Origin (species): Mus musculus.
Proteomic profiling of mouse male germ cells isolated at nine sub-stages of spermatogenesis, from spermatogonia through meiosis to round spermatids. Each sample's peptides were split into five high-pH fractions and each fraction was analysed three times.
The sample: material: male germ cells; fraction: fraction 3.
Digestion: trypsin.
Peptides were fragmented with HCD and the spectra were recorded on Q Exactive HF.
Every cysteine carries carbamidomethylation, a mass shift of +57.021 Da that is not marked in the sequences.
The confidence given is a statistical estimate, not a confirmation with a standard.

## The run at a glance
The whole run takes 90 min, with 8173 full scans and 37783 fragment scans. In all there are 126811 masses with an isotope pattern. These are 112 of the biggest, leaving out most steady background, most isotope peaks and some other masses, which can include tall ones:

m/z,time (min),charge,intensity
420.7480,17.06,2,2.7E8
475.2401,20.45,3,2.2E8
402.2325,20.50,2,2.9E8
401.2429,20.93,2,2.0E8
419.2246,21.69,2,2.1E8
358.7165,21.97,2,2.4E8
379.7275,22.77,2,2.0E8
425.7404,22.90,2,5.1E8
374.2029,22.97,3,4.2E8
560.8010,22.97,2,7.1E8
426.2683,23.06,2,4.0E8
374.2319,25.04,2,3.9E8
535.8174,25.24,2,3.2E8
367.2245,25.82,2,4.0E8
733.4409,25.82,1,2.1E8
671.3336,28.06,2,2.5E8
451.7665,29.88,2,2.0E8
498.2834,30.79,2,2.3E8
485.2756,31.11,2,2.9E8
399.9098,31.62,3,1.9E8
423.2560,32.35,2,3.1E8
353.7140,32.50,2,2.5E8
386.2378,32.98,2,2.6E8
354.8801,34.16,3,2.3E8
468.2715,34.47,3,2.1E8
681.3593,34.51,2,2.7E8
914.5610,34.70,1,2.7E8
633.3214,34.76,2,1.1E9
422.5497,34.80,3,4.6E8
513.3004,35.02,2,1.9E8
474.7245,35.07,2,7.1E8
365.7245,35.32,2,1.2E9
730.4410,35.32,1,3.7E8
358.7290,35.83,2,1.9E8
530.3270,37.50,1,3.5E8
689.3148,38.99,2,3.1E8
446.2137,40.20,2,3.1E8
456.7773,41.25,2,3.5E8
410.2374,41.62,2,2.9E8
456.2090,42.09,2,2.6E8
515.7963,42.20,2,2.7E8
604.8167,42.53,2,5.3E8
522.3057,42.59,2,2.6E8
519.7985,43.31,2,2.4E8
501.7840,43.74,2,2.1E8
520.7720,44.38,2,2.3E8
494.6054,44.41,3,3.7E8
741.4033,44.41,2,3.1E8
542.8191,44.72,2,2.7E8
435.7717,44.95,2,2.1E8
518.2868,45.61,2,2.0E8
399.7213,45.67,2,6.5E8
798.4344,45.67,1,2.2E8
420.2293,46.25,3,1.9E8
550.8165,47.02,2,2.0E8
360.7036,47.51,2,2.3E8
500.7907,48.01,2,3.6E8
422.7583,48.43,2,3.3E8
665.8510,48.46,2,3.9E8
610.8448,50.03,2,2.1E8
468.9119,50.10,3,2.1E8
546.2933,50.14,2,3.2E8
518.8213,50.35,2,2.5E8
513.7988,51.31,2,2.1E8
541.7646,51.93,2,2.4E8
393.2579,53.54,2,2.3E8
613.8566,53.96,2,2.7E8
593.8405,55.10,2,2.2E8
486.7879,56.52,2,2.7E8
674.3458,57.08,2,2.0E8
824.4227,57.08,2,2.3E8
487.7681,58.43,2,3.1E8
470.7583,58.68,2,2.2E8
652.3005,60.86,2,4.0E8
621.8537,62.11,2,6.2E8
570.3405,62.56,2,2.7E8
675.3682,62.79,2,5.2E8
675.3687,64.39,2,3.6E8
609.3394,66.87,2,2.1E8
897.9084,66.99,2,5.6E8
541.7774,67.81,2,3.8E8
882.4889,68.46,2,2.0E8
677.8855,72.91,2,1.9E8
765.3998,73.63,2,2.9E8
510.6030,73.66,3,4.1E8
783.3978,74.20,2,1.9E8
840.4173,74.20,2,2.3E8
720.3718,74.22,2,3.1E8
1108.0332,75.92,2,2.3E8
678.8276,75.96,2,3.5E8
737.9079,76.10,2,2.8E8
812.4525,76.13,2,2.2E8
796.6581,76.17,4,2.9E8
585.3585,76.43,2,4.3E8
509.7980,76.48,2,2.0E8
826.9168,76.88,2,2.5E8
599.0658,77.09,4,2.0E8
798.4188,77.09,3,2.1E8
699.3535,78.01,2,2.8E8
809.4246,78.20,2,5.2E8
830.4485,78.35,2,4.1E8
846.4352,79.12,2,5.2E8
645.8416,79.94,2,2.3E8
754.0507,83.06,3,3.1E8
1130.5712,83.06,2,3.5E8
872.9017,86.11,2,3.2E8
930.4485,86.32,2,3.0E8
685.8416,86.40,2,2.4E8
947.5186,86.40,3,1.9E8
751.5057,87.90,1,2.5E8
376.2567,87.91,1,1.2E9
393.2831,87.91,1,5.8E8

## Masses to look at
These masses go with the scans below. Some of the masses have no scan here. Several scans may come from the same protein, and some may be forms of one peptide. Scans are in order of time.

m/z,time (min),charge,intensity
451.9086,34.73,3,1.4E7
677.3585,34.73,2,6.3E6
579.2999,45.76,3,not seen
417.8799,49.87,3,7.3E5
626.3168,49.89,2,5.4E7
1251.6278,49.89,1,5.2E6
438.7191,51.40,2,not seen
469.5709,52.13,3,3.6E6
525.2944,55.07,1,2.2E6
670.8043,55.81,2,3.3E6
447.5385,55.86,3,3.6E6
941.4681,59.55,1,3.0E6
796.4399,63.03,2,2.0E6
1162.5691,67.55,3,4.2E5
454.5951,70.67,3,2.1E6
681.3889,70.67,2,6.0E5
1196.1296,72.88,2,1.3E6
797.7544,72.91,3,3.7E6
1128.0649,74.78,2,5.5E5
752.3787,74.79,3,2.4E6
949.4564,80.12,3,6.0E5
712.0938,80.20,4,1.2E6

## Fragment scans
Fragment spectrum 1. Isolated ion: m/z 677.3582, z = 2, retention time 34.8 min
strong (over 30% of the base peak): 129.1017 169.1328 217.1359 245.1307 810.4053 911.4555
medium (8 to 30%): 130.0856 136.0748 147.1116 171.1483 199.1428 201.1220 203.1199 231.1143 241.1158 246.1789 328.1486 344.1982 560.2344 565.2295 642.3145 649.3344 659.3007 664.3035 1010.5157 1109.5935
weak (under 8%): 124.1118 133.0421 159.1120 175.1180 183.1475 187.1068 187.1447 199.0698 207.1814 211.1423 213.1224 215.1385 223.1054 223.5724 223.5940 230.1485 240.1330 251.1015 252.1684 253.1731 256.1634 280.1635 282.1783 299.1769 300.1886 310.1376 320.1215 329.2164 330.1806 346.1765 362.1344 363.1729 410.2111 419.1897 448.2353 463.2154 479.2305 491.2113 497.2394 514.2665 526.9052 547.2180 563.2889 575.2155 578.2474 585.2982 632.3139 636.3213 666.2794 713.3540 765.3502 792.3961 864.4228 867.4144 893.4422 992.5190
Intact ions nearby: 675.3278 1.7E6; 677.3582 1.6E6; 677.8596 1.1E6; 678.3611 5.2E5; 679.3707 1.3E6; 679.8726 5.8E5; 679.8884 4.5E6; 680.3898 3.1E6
Sequence: LMVVTPAGHSDVK
Conf.: 0.99
From: General transcription factor IIH subunit 4 (Gtf2h4, O70422)
Peaks accounted for:
- 129.1017: y1-H2O+
- 130.0856: y1-NH3+
- 147.1116: y1+
- 171.1483: internal-VV-CO
- 199.1428: internal-VV
- 201.1220: internal-VT
- 203.1199: internal-MV-CO
- 217.1359: a2+
- 231.1143: internal-MV
- 245.1307: b2+
- 246.1789: y2+
- 282.1783: internal-VVT-H2O
- 300.1886: internal-VVT
- 330.1806: internal-MVV
- 344.1982: b3+
- 363.1729: internal-PAGH
- 448.2353: y4+
- 565.2295: internal-PAGHSD
- 585.2982: y5+
- 642.3145: y6+
- 713.3540: y7+
- 792.3961: y8-H2O+
- 810.4053: y8+
- 893.4422: y9-H2O+
- 911.4555: y9+
- 992.5190: y10-H2O+
- 1010.5157: y10+
- 1109.5935: y11+

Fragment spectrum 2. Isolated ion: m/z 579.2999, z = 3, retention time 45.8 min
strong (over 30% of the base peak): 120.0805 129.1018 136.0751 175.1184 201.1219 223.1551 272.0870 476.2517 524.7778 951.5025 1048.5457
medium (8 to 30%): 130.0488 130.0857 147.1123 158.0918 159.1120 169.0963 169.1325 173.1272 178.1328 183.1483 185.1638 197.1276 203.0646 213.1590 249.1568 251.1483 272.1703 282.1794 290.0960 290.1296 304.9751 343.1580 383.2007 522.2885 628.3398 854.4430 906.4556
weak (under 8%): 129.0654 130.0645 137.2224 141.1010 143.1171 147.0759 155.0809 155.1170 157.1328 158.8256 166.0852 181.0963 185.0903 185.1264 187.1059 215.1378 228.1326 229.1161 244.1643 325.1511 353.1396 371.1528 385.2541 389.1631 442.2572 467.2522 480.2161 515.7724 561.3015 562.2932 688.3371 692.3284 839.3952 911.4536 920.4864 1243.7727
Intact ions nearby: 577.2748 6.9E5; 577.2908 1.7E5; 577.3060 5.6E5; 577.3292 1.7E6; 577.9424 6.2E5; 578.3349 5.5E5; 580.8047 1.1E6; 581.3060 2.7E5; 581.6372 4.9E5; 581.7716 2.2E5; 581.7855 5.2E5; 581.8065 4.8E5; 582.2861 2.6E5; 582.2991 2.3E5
Sequence: SN(deam)SVSLVPPGSSHTLPR
Conf.: 0.98
From: Rapamycin-insensitive companion of mTOR (Rictor, Q6QI06)
Peaks accounted for:
- 158.0918: y1-NH3+
- 175.1184: y1+
- 203.0646: b2+
- 272.0870: b3-H2O+
- 272.1703: y2+
- 290.0960: b3+
- 371.1528: b4-H2O+
- 385.2541: y3+
- 389.1631: b4+
- 467.2522: y9-H2O++
- 476.2517: y9++
- 515.7724: y10-H2O++
- 524.7778: y10++
- 854.4430: y8+
- 951.5025: y9+
- 1048.5457: y10+

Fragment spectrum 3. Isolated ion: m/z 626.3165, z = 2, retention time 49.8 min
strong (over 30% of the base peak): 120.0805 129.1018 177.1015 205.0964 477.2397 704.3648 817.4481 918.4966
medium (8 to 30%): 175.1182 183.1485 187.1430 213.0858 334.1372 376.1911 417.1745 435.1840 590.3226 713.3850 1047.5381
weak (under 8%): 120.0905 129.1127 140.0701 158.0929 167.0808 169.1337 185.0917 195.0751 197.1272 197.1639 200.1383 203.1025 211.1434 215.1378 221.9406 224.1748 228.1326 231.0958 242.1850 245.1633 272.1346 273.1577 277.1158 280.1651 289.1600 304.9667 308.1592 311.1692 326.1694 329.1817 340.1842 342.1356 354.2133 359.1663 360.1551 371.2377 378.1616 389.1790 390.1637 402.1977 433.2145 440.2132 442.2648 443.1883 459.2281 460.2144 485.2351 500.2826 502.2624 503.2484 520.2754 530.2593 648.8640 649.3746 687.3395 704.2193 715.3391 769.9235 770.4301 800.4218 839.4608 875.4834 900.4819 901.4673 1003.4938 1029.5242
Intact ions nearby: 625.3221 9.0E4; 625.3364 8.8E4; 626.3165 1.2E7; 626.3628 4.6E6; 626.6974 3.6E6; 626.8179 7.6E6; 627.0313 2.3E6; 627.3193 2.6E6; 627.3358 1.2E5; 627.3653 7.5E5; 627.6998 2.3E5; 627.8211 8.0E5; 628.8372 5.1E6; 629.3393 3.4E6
Sequence: GFETINITSNR
Conf.: 0.99
From: Ubiquitin carboxyl-terminal hydrolase 26 (Usp26, Q99MX1)
Peaks accounted for:
- 120.0805: F immonium
- 129.1127: R immonium
- 158.0929: y1-NH3+
- 175.1182: y1+
- 177.1015: a2+
- 187.1430: internal-TI-CO
- 197.1272: internal-TI-H2O
- 200.1383: internal-IN-CO
- 203.1025: internal-ET-CO
- 205.0964: b2+
- 213.0858: internal-ET-H2O
- 215.1378: internal-TI
- 228.1326: internal-IN
- 231.0958: internal-ET
- 272.1346: y2-NH3+
- 277.1158: internal-FE
- 289.1600: y2+
- 311.1692: internal-TIN-H2O
- 329.1817: internal-TIN
- 334.1372: b3+
- 359.1663: y3-NH3+
- 360.1551: internal-FET-H2O
- 376.1911: y3+
- 378.1616: internal-FET
- 417.1745: b4-H2O+
- 435.1840: b4+
- 442.2648: internal-TINI
- 459.2281: y4-H2O+
- 460.2144: y4-NH3+
- 477.2397: y4+
- 530.2593: b5-H2O+
- 590.3226: y5+
- 687.3395: y6-NH3+
- 704.3648: y6+
- 800.4218: y7-NH3+
- 817.4481: y7+
- 900.4819: y8-H2O+
- 901.4673: y8-NH3+
- 918.4966: y8+
- 1029.5242: y9-H2O+
- 1047.5381: y9+

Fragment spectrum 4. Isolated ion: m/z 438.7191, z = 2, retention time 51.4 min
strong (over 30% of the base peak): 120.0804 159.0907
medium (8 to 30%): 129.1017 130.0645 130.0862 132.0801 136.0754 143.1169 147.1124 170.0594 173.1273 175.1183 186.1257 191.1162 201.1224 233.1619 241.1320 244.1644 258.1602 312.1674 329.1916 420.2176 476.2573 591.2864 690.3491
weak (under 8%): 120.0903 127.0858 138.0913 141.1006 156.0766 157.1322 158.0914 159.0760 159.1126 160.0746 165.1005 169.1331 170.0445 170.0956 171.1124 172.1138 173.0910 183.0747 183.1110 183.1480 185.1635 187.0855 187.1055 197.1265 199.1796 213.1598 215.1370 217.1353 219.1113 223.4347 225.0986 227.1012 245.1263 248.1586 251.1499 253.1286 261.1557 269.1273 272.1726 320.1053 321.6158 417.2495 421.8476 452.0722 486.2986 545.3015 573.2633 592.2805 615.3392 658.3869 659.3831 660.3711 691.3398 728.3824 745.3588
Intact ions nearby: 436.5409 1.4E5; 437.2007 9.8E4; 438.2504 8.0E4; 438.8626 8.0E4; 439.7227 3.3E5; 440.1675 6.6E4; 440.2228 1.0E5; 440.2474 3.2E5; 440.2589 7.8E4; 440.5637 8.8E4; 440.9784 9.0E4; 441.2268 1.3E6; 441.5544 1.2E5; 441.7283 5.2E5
Sequence: WVDFPGR
Conf.: 0.99
From: Mitochondrial import inner membrane translocase subunit Tim29 (Timm29, Q8BGX2)
Peaks accounted for:
- 120.0804: F immonium
- 158.0914: y1-NH3+
- 159.0907: W immonium
- 175.1183: y1+
- 245.1263: internal-FP
- 258.1602: a2+
- 312.1674: y3-NH3+
- 329.1916: y3+
- 476.2573: y4+
- 591.2864: y5+
- 690.3491: y6+

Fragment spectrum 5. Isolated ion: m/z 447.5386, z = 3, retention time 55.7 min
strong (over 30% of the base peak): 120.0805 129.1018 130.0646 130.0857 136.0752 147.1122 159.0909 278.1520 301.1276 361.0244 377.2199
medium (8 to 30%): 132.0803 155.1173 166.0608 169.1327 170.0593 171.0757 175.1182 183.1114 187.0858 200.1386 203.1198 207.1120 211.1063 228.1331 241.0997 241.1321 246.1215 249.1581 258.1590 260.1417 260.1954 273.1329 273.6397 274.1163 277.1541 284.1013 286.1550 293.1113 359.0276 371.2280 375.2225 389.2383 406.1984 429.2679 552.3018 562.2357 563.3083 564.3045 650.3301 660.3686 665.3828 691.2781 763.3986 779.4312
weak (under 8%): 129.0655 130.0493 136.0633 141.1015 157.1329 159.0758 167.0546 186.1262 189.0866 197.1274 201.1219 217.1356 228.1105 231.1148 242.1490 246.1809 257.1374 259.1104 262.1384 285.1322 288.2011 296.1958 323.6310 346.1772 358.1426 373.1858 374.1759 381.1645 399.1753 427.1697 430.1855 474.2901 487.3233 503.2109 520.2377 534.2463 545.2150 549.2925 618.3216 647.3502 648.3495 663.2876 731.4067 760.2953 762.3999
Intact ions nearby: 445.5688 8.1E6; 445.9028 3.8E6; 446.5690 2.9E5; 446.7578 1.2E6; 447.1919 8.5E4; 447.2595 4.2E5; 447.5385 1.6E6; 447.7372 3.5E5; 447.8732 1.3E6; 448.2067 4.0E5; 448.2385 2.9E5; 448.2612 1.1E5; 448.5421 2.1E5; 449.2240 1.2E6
Sequence: YHFNESWVMK
Conf.: 0.99
From: Ubiquitin carboxyl-terminal hydrolase 26 (Usp26, Q99MX1)
Peaks accounted for:
- 120.0805: F immonium
- 129.1018: y1-H2O+
- 130.0857: y1-NH3+
- 136.0752: Y immonium
- 147.1122: y1+
- 159.0909: W immonium
- 203.1198: internal-VM-CO
- 231.1148: internal-VM
- 246.1215: internal-SW-CO
- 257.1374: internal-HF-CO
- 258.1590: internal-WV-CO
- 260.1417: y2-H2O+
- 273.1329: a2+
- 273.6397: y4-NH3++
- 274.1163: internal-SW
- 278.1520: y2+
- 285.1322: internal-HF
- 286.1550: internal-WV
- 301.1276: b2+
- 373.1858: internal-SWV
- 377.2199: y3+
- 399.1753: internal-HFN
- 430.1855: b3-H2O+
- 534.2463: a4+
- 545.2150: b4-NH3+
- 562.2357: b4+
- 650.3301: y5+
- 663.2876: a5+
- 691.2781: b5+
- 760.2953: b6-H2O+

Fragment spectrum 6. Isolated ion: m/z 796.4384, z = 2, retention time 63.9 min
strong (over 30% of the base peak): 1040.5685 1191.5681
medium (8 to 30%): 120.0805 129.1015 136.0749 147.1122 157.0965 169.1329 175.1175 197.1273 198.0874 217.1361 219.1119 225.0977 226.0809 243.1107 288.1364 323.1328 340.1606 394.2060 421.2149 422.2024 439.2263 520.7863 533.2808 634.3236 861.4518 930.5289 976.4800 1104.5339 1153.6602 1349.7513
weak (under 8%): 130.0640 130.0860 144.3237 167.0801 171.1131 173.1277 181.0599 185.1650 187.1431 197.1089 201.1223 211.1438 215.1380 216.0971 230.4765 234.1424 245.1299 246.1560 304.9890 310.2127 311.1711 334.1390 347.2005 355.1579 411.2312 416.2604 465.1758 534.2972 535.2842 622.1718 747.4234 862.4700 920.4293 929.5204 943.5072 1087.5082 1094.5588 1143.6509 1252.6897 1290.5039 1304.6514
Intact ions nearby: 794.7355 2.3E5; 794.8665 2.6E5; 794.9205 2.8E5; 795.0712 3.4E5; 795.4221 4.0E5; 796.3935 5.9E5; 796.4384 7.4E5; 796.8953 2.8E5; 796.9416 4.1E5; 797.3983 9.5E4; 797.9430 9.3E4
Sequence: QNPVLPPTITDQIR
Conf.: 0.99
From: General transcription factor IIH subunit 4 (Gtf2h4, O70422)
Peaks accounted for:
- 175.1175: y1+
- 225.0977: b2-H2O+
- 226.0809: b2-NH3+
- 243.1107: b2+
- 310.2127: internal-PVL
- 311.1711: internal-NPV
- 323.1328: b3-NH3+
- 340.1606: b3+
- 411.2312: a4+
- 416.2604: y3+
- 421.2149: b4-H2O+
- 422.2024: b4-NH3+
- 439.2263: b4+
- 520.7863: y9++
- 534.2972: b5-H2O+
- 535.2842: b5-NH3+
- 943.5072: y8+
- 1040.5685: y9+
- 1153.6602: y10+
Further peaks fit a co-eluting peptide: GVMLSQDNITWTAR (2+), giving b2+ 157.0965, y2+ 246.1560, b3+ 288.1364, y3+ 347.2005, y4+ 533.2808, y5+ 634.3236, y7+ 861.4518, y8+ 976.4800, y9+ 1104.5339, y10+ 1191.5681, y11+ 1304.6514

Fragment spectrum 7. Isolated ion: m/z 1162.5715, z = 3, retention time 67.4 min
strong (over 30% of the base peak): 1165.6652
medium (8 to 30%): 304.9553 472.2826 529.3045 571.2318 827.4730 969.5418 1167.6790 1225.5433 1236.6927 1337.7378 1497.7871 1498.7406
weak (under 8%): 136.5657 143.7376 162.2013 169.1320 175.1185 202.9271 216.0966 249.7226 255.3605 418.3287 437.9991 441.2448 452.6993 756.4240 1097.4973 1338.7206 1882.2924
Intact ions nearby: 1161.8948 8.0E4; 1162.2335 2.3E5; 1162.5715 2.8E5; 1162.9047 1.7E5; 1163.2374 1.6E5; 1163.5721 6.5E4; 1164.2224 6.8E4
Sequence: TPQPETQDSLQTSSQSSALCTAPVAAANLGPSLR with an M+2 precursor
Conf.: 0.90
From: Spermatogenesis- and oogenesis-specific basic helix-loop-helix-containing protein 1 (Sohlh1, Q6IUP1)
Peaks accounted for:
- 175.1185: y1+
- 216.0966: internal-SQ
- 441.2448: y9-NH3++
- 472.2826: y4+
- 529.3045: y5+
- 571.2318: internal-PETQD
- 756.4240: y7+
- 827.4730: y8+
- 969.5418: y10+
- 1097.4973: b10+
- 1165.6652: y12+
- 1225.5433: b11+
- 1236.6927: y13+
- 1337.7378: y14+
- 1497.7871: y15+

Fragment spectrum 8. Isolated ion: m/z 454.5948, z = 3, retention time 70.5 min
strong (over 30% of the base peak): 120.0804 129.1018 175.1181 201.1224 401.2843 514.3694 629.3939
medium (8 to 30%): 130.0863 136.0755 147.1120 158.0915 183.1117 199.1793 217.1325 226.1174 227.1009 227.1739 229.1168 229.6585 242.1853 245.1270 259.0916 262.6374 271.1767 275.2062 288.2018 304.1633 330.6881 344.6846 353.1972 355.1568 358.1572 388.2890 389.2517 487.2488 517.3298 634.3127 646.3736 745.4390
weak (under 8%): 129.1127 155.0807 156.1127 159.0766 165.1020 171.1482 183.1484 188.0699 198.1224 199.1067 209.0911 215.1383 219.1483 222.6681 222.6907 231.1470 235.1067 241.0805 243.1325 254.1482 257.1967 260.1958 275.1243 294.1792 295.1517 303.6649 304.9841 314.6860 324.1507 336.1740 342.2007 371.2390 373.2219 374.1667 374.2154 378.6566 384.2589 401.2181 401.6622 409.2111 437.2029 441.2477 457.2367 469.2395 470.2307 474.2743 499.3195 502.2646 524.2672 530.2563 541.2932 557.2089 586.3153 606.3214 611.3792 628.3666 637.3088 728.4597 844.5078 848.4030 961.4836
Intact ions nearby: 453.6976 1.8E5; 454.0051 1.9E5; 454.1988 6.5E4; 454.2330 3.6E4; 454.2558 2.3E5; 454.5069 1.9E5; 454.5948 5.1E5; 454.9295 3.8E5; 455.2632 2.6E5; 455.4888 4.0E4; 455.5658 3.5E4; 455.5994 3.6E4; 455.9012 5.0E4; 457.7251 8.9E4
Sequence: KKDDFVDLLLR
Conf.: 0.99
From: Serine/threonine-protein phosphatase 6 regulatory subunit 1 (Ppp6r1, Q7TSI3)
Peaks accounted for:
- 120.0804: F immonium
- 129.1018: b2++
- 129.1127: R immonium
- 158.0915: y1-NH3+
- 175.1181: y1+
- 199.1793: internal-LL-CO
- 201.1224: internal-DL-CO
- 227.1739: internal-LL
- 229.1168: internal-DL
- 257.1967: b2+
- 271.1767: y2-NH3+
- 288.2018: y2+
- 342.2007: internal-DLL
- 384.2589: y3-NH3+
- 401.2843: y3+
- 469.2395: b4-H2O+
- 487.2488: b4+
- 514.3694: y4+
- 606.3214: a5+
- 611.3792: y5-H2O+
- 629.3939: y5+
- 634.3127: b5+
- 728.4597: y6+
- 848.4030: b7+
- 961.4836: b8+
Further peaks fit a co-eluting peptide: LKFPEPQEVVEELKK (4+), giving y1+ 147.1120, b2+ 242.1853, y2+ 275.2062, y3+ 388.2890, b3+ 389.2517, y4+ 517.3298, y5+ 646.3736, y6+ 745.4390, y7+ 844.5078

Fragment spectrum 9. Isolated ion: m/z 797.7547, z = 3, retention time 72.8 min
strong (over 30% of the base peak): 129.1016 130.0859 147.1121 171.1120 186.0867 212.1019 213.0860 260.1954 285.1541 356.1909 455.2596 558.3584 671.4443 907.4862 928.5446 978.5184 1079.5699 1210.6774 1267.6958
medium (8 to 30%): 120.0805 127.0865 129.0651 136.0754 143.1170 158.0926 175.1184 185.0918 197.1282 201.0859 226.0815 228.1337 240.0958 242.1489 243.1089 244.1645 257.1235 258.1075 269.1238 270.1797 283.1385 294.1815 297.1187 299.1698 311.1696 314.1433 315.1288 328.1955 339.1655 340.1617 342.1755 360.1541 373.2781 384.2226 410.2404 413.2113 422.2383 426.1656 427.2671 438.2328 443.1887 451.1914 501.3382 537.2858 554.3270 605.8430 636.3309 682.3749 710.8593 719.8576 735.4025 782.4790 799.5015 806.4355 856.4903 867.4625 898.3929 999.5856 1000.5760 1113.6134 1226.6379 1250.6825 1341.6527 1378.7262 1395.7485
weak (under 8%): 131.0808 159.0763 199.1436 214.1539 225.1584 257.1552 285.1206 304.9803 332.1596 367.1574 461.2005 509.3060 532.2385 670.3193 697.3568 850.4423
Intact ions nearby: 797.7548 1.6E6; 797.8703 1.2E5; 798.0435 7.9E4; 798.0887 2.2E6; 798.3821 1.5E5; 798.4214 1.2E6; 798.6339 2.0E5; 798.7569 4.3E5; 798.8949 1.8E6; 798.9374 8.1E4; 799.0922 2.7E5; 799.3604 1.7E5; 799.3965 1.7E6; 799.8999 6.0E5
Sequence: VANAVVQNAEQGPNAEQLGQLLK
Conf.: 0.99
From: Serine/threonine-protein phosphatase 6 regulatory subunit 1 (Ppp6r1, Q7TSI3)
Peaks accounted for:
- 129.1016: y1-H2O+
- 130.0859: y1-NH3+
- 143.1170: a2+
- 147.1121: y1+
- 158.0926: internal-AN-CO
- 171.1120: b2+
- 186.0867: internal-AN
- 199.1436: internal-VV
- 201.0859: internal-AE
- 212.1019: internal-PN
- 214.1539: internal-QL-CO
- 228.1337: internal-VQ
- 240.0958: internal-EQ-H2O
- 242.1489: internal-QL
- 243.1089: internal-QN
- 257.1235: internal-ANA
- 258.1075: internal-EQ
- 260.1954: y2+
- 269.1238: internal-GPN
- 270.1797: internal-AVV
- 283.1385: internal-QGP
- 285.1541: b3+
- 297.1187: internal-NAE-H2O
- 299.1698: internal-QLG
- 314.1433: internal-QNA
- 315.1288: internal-NAE
- 328.1955: a4+
- 339.1655: b4-NH3+
- 340.1617: internal-GPNA
- 342.1755: internal-VQN
- 356.1909: b4+
- 373.2781: y3+
- 384.2226: internal-NAVV
- 413.2113: internal-VQNA
- 427.2671: a5+
- 438.2328: b5-NH3+
- 443.1887: internal-QNAE
- 455.2596: b5+
- 501.3382: y4+
- 554.3270: b6+
- 558.3584: y5+
- 605.8430: y11++
- 671.4443: y6+
- 682.3749: b7+
- 782.4790: y7-NH3+
- 799.5015: y7+
- 850.4423: b9-NH3+
- 867.4625: b9+
- 928.5446: y8+
- 999.5856: y9+
- 1113.6134: y10+
- 1210.6774: y11+
- 1250.6825: y12-NH3+
- 1267.6958: y12+
- 1378.7262: y13-NH3+
- 1395.7485: y13+

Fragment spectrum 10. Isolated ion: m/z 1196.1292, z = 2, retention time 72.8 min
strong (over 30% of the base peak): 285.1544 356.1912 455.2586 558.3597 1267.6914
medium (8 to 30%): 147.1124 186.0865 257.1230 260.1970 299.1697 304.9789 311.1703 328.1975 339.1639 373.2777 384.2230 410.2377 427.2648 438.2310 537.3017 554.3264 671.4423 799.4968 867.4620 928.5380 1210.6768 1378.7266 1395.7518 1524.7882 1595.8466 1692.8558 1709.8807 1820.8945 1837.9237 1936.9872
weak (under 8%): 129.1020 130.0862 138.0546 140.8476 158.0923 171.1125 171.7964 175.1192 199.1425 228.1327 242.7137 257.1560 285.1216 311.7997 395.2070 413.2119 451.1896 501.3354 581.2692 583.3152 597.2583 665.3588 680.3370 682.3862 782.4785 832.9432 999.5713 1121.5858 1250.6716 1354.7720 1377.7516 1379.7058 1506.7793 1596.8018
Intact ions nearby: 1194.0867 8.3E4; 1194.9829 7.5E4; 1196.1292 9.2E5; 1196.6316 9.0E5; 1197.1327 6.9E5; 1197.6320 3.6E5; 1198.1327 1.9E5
Same neutral mass as scan 9, at another charge and at about the same time. Recurring here: that scan's y5+, y6+, y7+, y8+, y9+, y11+, y12+ and y13+.
Sequence: VANAVVQNAEQGPNAEQLGQLLK
Conf.: 0.99
From: Serine/threonine-protein phosphatase 6 regulatory subunit 1 (Ppp6r1, Q7TSI3)
Peaks accounted for:
- 129.1020: y1-H2O+
- 130.0862: y1-NH3+
- 147.1124: y1+
- 158.0923: internal-AN-CO
- 171.1125: b2+
- 186.0865: internal-AN
- 199.1425: internal-VV
- 228.1327: internal-VQ
- 257.1230: internal-ANA
- 257.1560: a3+
- 260.1970: y2+
- 285.1544: b3+
- 299.1697: internal-QLG
- 328.1975: a4+
- 339.1639: b4-NH3+
- 356.1912: b4+
- 373.2777: y3+
- 384.2230: internal-NAVV
- 413.2119: internal-VQNA
- 427.2648: a5+
- 438.2310: b5-NH3+
- 455.2586: b5+
- 501.3354: y4+
- 537.3017: b6-NH3+
- 554.3264: b6+
- 558.3597: y5+
- 665.3588: b7-NH3+
- 671.4423: y6+
- 682.3862: b7+
- 782.4785: y7-NH3+
- 799.4968: y7+
- 867.4620: b9+
- 928.5380: y8+
- 999.5713: y9+
- 1210.6768: y11+
- 1250.6716: y12-NH3+
- 1267.6914: y12+
- 1377.7516: y13-H2O+
- 1378.7266: y13-NH3+
- 1395.7518: y13+
- 1506.7793: y14-H2O+
- 1524.7882: y14+
- 1595.8466: y15+
- 1692.8558: y16-NH3+
- 1709.8807: y16+
- 1820.8945: y17-NH3+
- 1837.9237: y17+
- 1936.9872: y18+

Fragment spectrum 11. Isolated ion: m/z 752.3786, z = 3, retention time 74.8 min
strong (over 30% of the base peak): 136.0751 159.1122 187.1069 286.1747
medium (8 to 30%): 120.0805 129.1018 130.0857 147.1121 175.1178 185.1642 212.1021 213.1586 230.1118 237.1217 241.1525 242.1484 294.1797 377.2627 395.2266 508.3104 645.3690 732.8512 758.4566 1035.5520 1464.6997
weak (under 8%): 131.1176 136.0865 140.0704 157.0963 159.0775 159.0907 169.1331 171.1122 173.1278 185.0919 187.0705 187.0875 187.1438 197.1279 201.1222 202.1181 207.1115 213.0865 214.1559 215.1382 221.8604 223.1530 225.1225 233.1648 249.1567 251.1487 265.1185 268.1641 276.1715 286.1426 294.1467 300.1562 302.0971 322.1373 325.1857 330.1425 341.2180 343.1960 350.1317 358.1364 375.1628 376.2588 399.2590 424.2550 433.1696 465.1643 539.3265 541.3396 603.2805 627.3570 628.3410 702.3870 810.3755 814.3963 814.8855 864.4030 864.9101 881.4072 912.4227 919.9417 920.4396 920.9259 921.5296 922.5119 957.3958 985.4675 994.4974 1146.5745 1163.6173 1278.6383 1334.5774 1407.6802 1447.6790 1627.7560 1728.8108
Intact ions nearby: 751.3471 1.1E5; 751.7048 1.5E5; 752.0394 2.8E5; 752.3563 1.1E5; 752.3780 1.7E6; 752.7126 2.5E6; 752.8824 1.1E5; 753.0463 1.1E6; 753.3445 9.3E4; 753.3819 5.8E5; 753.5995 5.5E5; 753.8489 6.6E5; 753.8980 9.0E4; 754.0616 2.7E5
Sequence: SVVLQTYGEDQNYLHLTFK
Conf.: 0.99
From: Ubiquitin carboxyl-terminal hydrolase 26 (Usp26, Q99MX1)
Peaks accounted for:
- 120.0805: F immonium
- 129.1018: y1-H2O+
- 130.0857: y1-NH3+
- 136.0751: Y immonium
- 147.1121: y1+
- 159.1122: a2+
- 185.1642: internal-VL-CO
- 187.0705: internal-GE
- 187.1069: b2+
- 187.1438: internal-LT-CO
- 197.1279: internal-LT-H2O
- 202.1181: internal-QT-CO
- 212.1021: internal-QT-H2O
- 213.1586: internal-VL
- 214.1559: internal-LQ-CO
- 215.1382: internal-LT
- 223.1530: internal-LH-CO
- 230.1118: internal-QT
- 237.1217: internal-TY-CO
- 242.1484: internal-LQ
- 251.1487: internal-LH
- 265.1185: internal-TY
- 268.1641: b3-H2O+
- 276.1715: y2-H2O+
- 286.1747: b3+
- 294.1797: y2+
- 302.0971: internal-GED
- 322.1373: internal-TYG
- 325.1857: internal-LQT-H2O
- 341.2180: internal-VLQ
- 343.1960: internal-LQT
- 350.1317: internal-YGE
- 358.1364: internal-DQN
- 395.2266: y3+
- 399.2590: b4+
- 508.3104: y4+
- 627.3570: y5-H2O+
- 628.3410: y5-NH3+
- 645.3690: y5+
- 732.8512: y12++
- 758.4566: y6+
- 814.3963: y13++
- 864.9101: y14++
- 919.9417: y15-H2O++
- 1035.5520: y8+
- 1146.5745: y9-NH3+
- 1163.6173: y9+
- 1278.6383: y10+
- 1407.6802: y11+
- 1447.6790: y12-NH3+
- 1464.6997: y12+
- 1627.7560: y13+
- 1728.8108: y14+

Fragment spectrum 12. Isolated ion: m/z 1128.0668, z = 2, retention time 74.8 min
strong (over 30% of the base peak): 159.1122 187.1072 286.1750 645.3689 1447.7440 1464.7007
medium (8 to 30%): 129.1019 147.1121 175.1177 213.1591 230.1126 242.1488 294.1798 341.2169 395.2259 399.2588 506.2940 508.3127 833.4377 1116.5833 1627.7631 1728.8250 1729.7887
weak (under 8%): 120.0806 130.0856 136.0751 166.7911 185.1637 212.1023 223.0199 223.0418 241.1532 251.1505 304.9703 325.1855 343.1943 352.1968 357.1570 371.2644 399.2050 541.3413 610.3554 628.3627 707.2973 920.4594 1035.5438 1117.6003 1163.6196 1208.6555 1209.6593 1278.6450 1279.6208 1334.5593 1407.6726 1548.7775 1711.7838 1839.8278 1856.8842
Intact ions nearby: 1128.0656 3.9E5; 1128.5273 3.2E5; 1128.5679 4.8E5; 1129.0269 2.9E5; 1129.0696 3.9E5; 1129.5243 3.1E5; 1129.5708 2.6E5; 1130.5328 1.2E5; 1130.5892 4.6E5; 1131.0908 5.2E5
The same neutral mass as scan 11, at another charge and at about the same time. The peaks in common include that scan's y5+, y8+, y9+, y10+, y11+, y12+, y13+ and y14+.
Sequence: SVVLQTYGEDQNYLHLTFK
Conf.: 0.99
From: Ubiquitin carboxyl-terminal hydrolase 26 (Usp26, Q99MX1)
Peaks accounted for:
- 120.0806: F immonium
- 129.1019: y1-H2O+
- 130.0856: y1-NH3+
- 136.0751: Y immonium
- 147.1121: y1+
- 159.1122: a2+
- 185.1637: internal-VL-CO
- 187.1072: b2+
- 212.1023: internal-QT-H2O
- 213.1591: internal-VL
- 230.1126: internal-QT
- 242.1488: internal-LQ
- 251.1505: internal-LH
- 286.1750: b3+
- 294.1798: y2+
- 325.1855: internal-LQT-H2O
- 341.2169: internal-VLQ
- 343.1943: internal-LQT
- 352.1968: internal-HLT
- 371.2644: a4+
- 395.2259: y3+
- 399.2588: b4+
- 508.3127: y4+
- 610.3554: b6-H2O+
- 628.3627: b6+
- 645.3689: y5+
- 1035.5438: y8+
- 1163.6196: y9+
- 1278.6450: y10+
- 1407.6726: y11+
- 1464.7007: y12+
- 1627.7631: y13+
- 1711.7838: y14-NH3+
- 1728.8250: y14+
- 1729.7887: b15-H2O+
- 1839.8278: y15-NH3+
- 1856.8842: y15+

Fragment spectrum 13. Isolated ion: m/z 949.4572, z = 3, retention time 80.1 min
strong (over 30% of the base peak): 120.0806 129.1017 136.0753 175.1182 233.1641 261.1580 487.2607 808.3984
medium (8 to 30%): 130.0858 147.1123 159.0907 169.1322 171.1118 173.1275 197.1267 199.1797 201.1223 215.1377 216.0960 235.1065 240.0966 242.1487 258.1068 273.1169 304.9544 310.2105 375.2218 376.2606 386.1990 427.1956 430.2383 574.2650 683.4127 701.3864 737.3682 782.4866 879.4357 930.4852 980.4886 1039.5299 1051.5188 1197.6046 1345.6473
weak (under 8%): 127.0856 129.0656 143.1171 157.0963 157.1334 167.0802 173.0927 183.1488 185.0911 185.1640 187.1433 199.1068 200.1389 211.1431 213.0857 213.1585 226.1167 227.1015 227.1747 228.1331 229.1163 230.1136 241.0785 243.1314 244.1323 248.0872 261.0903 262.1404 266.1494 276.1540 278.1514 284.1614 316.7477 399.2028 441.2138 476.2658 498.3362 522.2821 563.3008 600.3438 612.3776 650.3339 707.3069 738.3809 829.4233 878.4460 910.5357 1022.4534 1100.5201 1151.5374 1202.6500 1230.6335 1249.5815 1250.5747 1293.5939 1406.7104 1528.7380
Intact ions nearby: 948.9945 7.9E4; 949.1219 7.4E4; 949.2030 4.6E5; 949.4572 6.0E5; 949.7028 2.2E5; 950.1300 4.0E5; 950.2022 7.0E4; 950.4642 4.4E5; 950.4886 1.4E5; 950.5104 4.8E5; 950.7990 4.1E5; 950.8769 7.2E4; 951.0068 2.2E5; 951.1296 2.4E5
Sequence: LFSPVLLETHCIENGLEWHEYMK with an M+1 precursor
Conf.: 0.70
Not ruled out: something else (0.30)
From: Ubiquitin carboxyl-terminal hydrolase 26 (Usp26, Q99MX1), if the peptide is right
Peaks accounted for:
- 120.0806: F immonium
- 129.1017: y1-H2O+
- 130.0858: y1-NH3+
- 136.0753: Y immonium
- 147.1123: y1+
- 159.0907: W immonium
- 233.1641: a2+
- 261.1580: b2+
- 278.1514: y2+
- 310.2105: internal-PVL
- 441.2138: y3+
- 707.3069: y5+
- 1022.4534: y7+
- 1151.5374: y18++
- 1249.5815: y20++

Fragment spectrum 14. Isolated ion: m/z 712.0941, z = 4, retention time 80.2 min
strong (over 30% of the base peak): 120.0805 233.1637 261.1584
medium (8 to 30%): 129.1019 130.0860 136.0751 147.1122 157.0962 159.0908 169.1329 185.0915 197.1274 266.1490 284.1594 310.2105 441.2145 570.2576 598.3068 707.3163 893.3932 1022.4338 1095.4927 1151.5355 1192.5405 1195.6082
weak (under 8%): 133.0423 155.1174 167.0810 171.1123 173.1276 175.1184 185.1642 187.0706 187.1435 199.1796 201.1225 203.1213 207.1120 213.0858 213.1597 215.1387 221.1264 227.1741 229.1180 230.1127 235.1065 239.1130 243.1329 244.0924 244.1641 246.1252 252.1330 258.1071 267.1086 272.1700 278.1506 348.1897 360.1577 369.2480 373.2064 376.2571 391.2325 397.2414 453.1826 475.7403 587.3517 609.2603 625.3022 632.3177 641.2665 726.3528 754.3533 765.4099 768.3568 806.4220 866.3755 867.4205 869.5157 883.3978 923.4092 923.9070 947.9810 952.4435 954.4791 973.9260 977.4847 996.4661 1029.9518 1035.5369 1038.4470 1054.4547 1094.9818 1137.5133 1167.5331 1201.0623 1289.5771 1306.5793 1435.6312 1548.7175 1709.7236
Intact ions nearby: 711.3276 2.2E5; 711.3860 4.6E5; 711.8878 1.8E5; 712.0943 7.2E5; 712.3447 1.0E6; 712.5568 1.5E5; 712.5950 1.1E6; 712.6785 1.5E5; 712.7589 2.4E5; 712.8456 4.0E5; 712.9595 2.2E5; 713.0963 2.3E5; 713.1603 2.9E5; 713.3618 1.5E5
Sequence: LFSPVLLETHCIENGLEWHEYMK
Conf.: 0.99
From: Ubiquitin carboxyl-terminal hydrolase 26 (Usp26, Q99MX1)
Peaks accounted for:
- 120.0805: F immonium
- 129.1019: y1-H2O+
- 130.0860: y1-NH3+
- 133.0423: C(cam) immonium
- 136.0751: Y immonium
- 147.1122: y1+
- 157.0962: internal-SP-CO
- 159.0908: W immonium
- 167.0810: internal-SP-H2O
- 169.1329: internal-PV-CO
- 171.1123: internal-GL
- 185.0915: internal-SP
- 185.1642: internal-VL-CO
- 197.1274: internal-PV
- 199.1796: internal-LL-CO
- 207.1120: internal-FS-CO
- 213.1597: internal-VL
- 215.1387: internal-LE-CO
- 227.1741: internal-LL
- 233.1637: a2+
- 235.1065: internal-FS
- 239.1130: internal-TH
- 243.1329: internal-LE
- 244.0924: internal-EN
- 261.1584: b2+
- 266.1490: internal-SPV-H2O
- 267.1086: internal-HE
- 278.1506: y2+
- 284.1594: internal-SPV
- 310.2105: internal-PVL
- 348.1897: b3+
- 397.2414: internal-SPVL
- 441.2145: y3+
- 453.1826: internal-EWH
- 570.2576: y4+
- 625.3022: y20++++
- 707.3163: y5+
- 893.3932: y6+
- 923.4092: y14++
- 923.9070: y14++ iso1
- 973.9260: y15++
- 1022.4338: y7+
- 1038.4470: y16++
- 1094.9818: y17++
- 1095.4927: y17++ iso1
- 1151.5355: y18++
- 1192.5405: y9+
- 1201.0623: y19++
- 1306.5793: y10+
- 1435.6312: y11+
- 1548.7175: y12+

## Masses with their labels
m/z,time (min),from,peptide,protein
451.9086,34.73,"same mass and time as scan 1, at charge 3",LMVVTPAGHSDVK,Gtf2h4
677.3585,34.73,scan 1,LMVVTPAGHSDVK,Gtf2h4
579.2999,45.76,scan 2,SN(deam)SVSLVPPGSSHTLPR,Rictor
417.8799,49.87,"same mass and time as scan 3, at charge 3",GFETINITSNR,Usp26
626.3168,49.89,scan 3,GFETINITSNR,Usp26
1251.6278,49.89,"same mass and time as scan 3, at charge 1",GFETINITSNR,Usp26
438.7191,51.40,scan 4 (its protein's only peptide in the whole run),WVDFPGR,Timm29 (rests on one peptide)
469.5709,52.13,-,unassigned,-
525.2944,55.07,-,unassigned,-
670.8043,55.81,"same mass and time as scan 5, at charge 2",YHFNESWVMK,Usp26
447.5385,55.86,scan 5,YHFNESWVMK,Usp26
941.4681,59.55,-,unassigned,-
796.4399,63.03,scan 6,QNPVLPPTITDQIR,Gtf2h4
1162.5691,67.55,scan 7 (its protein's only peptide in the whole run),TPQPETQDSLQTSSQSSALCTAPVAAANLGPSLR with an M+2 precursor,Sohlh1 (rests on one peptide)
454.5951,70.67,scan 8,KKDDFVDLLLR,Ppp6r1
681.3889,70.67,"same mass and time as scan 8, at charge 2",KKDDFVDLLLR,Ppp6r1
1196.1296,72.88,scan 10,VANAVVQNAEQGPNAEQLGQLLK,Ppp6r1
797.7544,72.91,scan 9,VANAVVQNAEQGPNAEQLGQLLK,Ppp6r1
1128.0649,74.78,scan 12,SVVLQTYGEDQNYLHLTFK,Usp26
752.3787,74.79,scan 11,SVVLQTYGEDQNYLHLTFK,Usp26
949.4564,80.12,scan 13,LFSPVLLETHCIENGLEWHEYMK with an M+1 precursor (uncertain),"Usp26, if the peptide is right"
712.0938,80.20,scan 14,LFSPVLLETHCIENGLEWHEYMK,Usp26

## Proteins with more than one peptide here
- Scans 1 and 6: 2 peptides of General transcription factor IIH subunit 4 (Gtf2h4, O70422). These scans cover residues 380-393 and 441-453 of its 463 residues.
- Scans 3, 5, 11, 12 and 14: 4 peptides of Ubiquitin carboxyl-terminal hydrolase 26 (Usp26, Q99MX1). These scans cover residues 58-76, 253-275, 514-523 and 588-598 of its 835 residues. Scan 13 may belong here too.
- Scans 8, 9 and 10: 2 peptides of Serine/threonine-protein phosphatase 6 regulatory subunit 1 (Ppp6r1, Q7TSI3). These scans cover residues 145-155 and 470-492 of its 856 residues.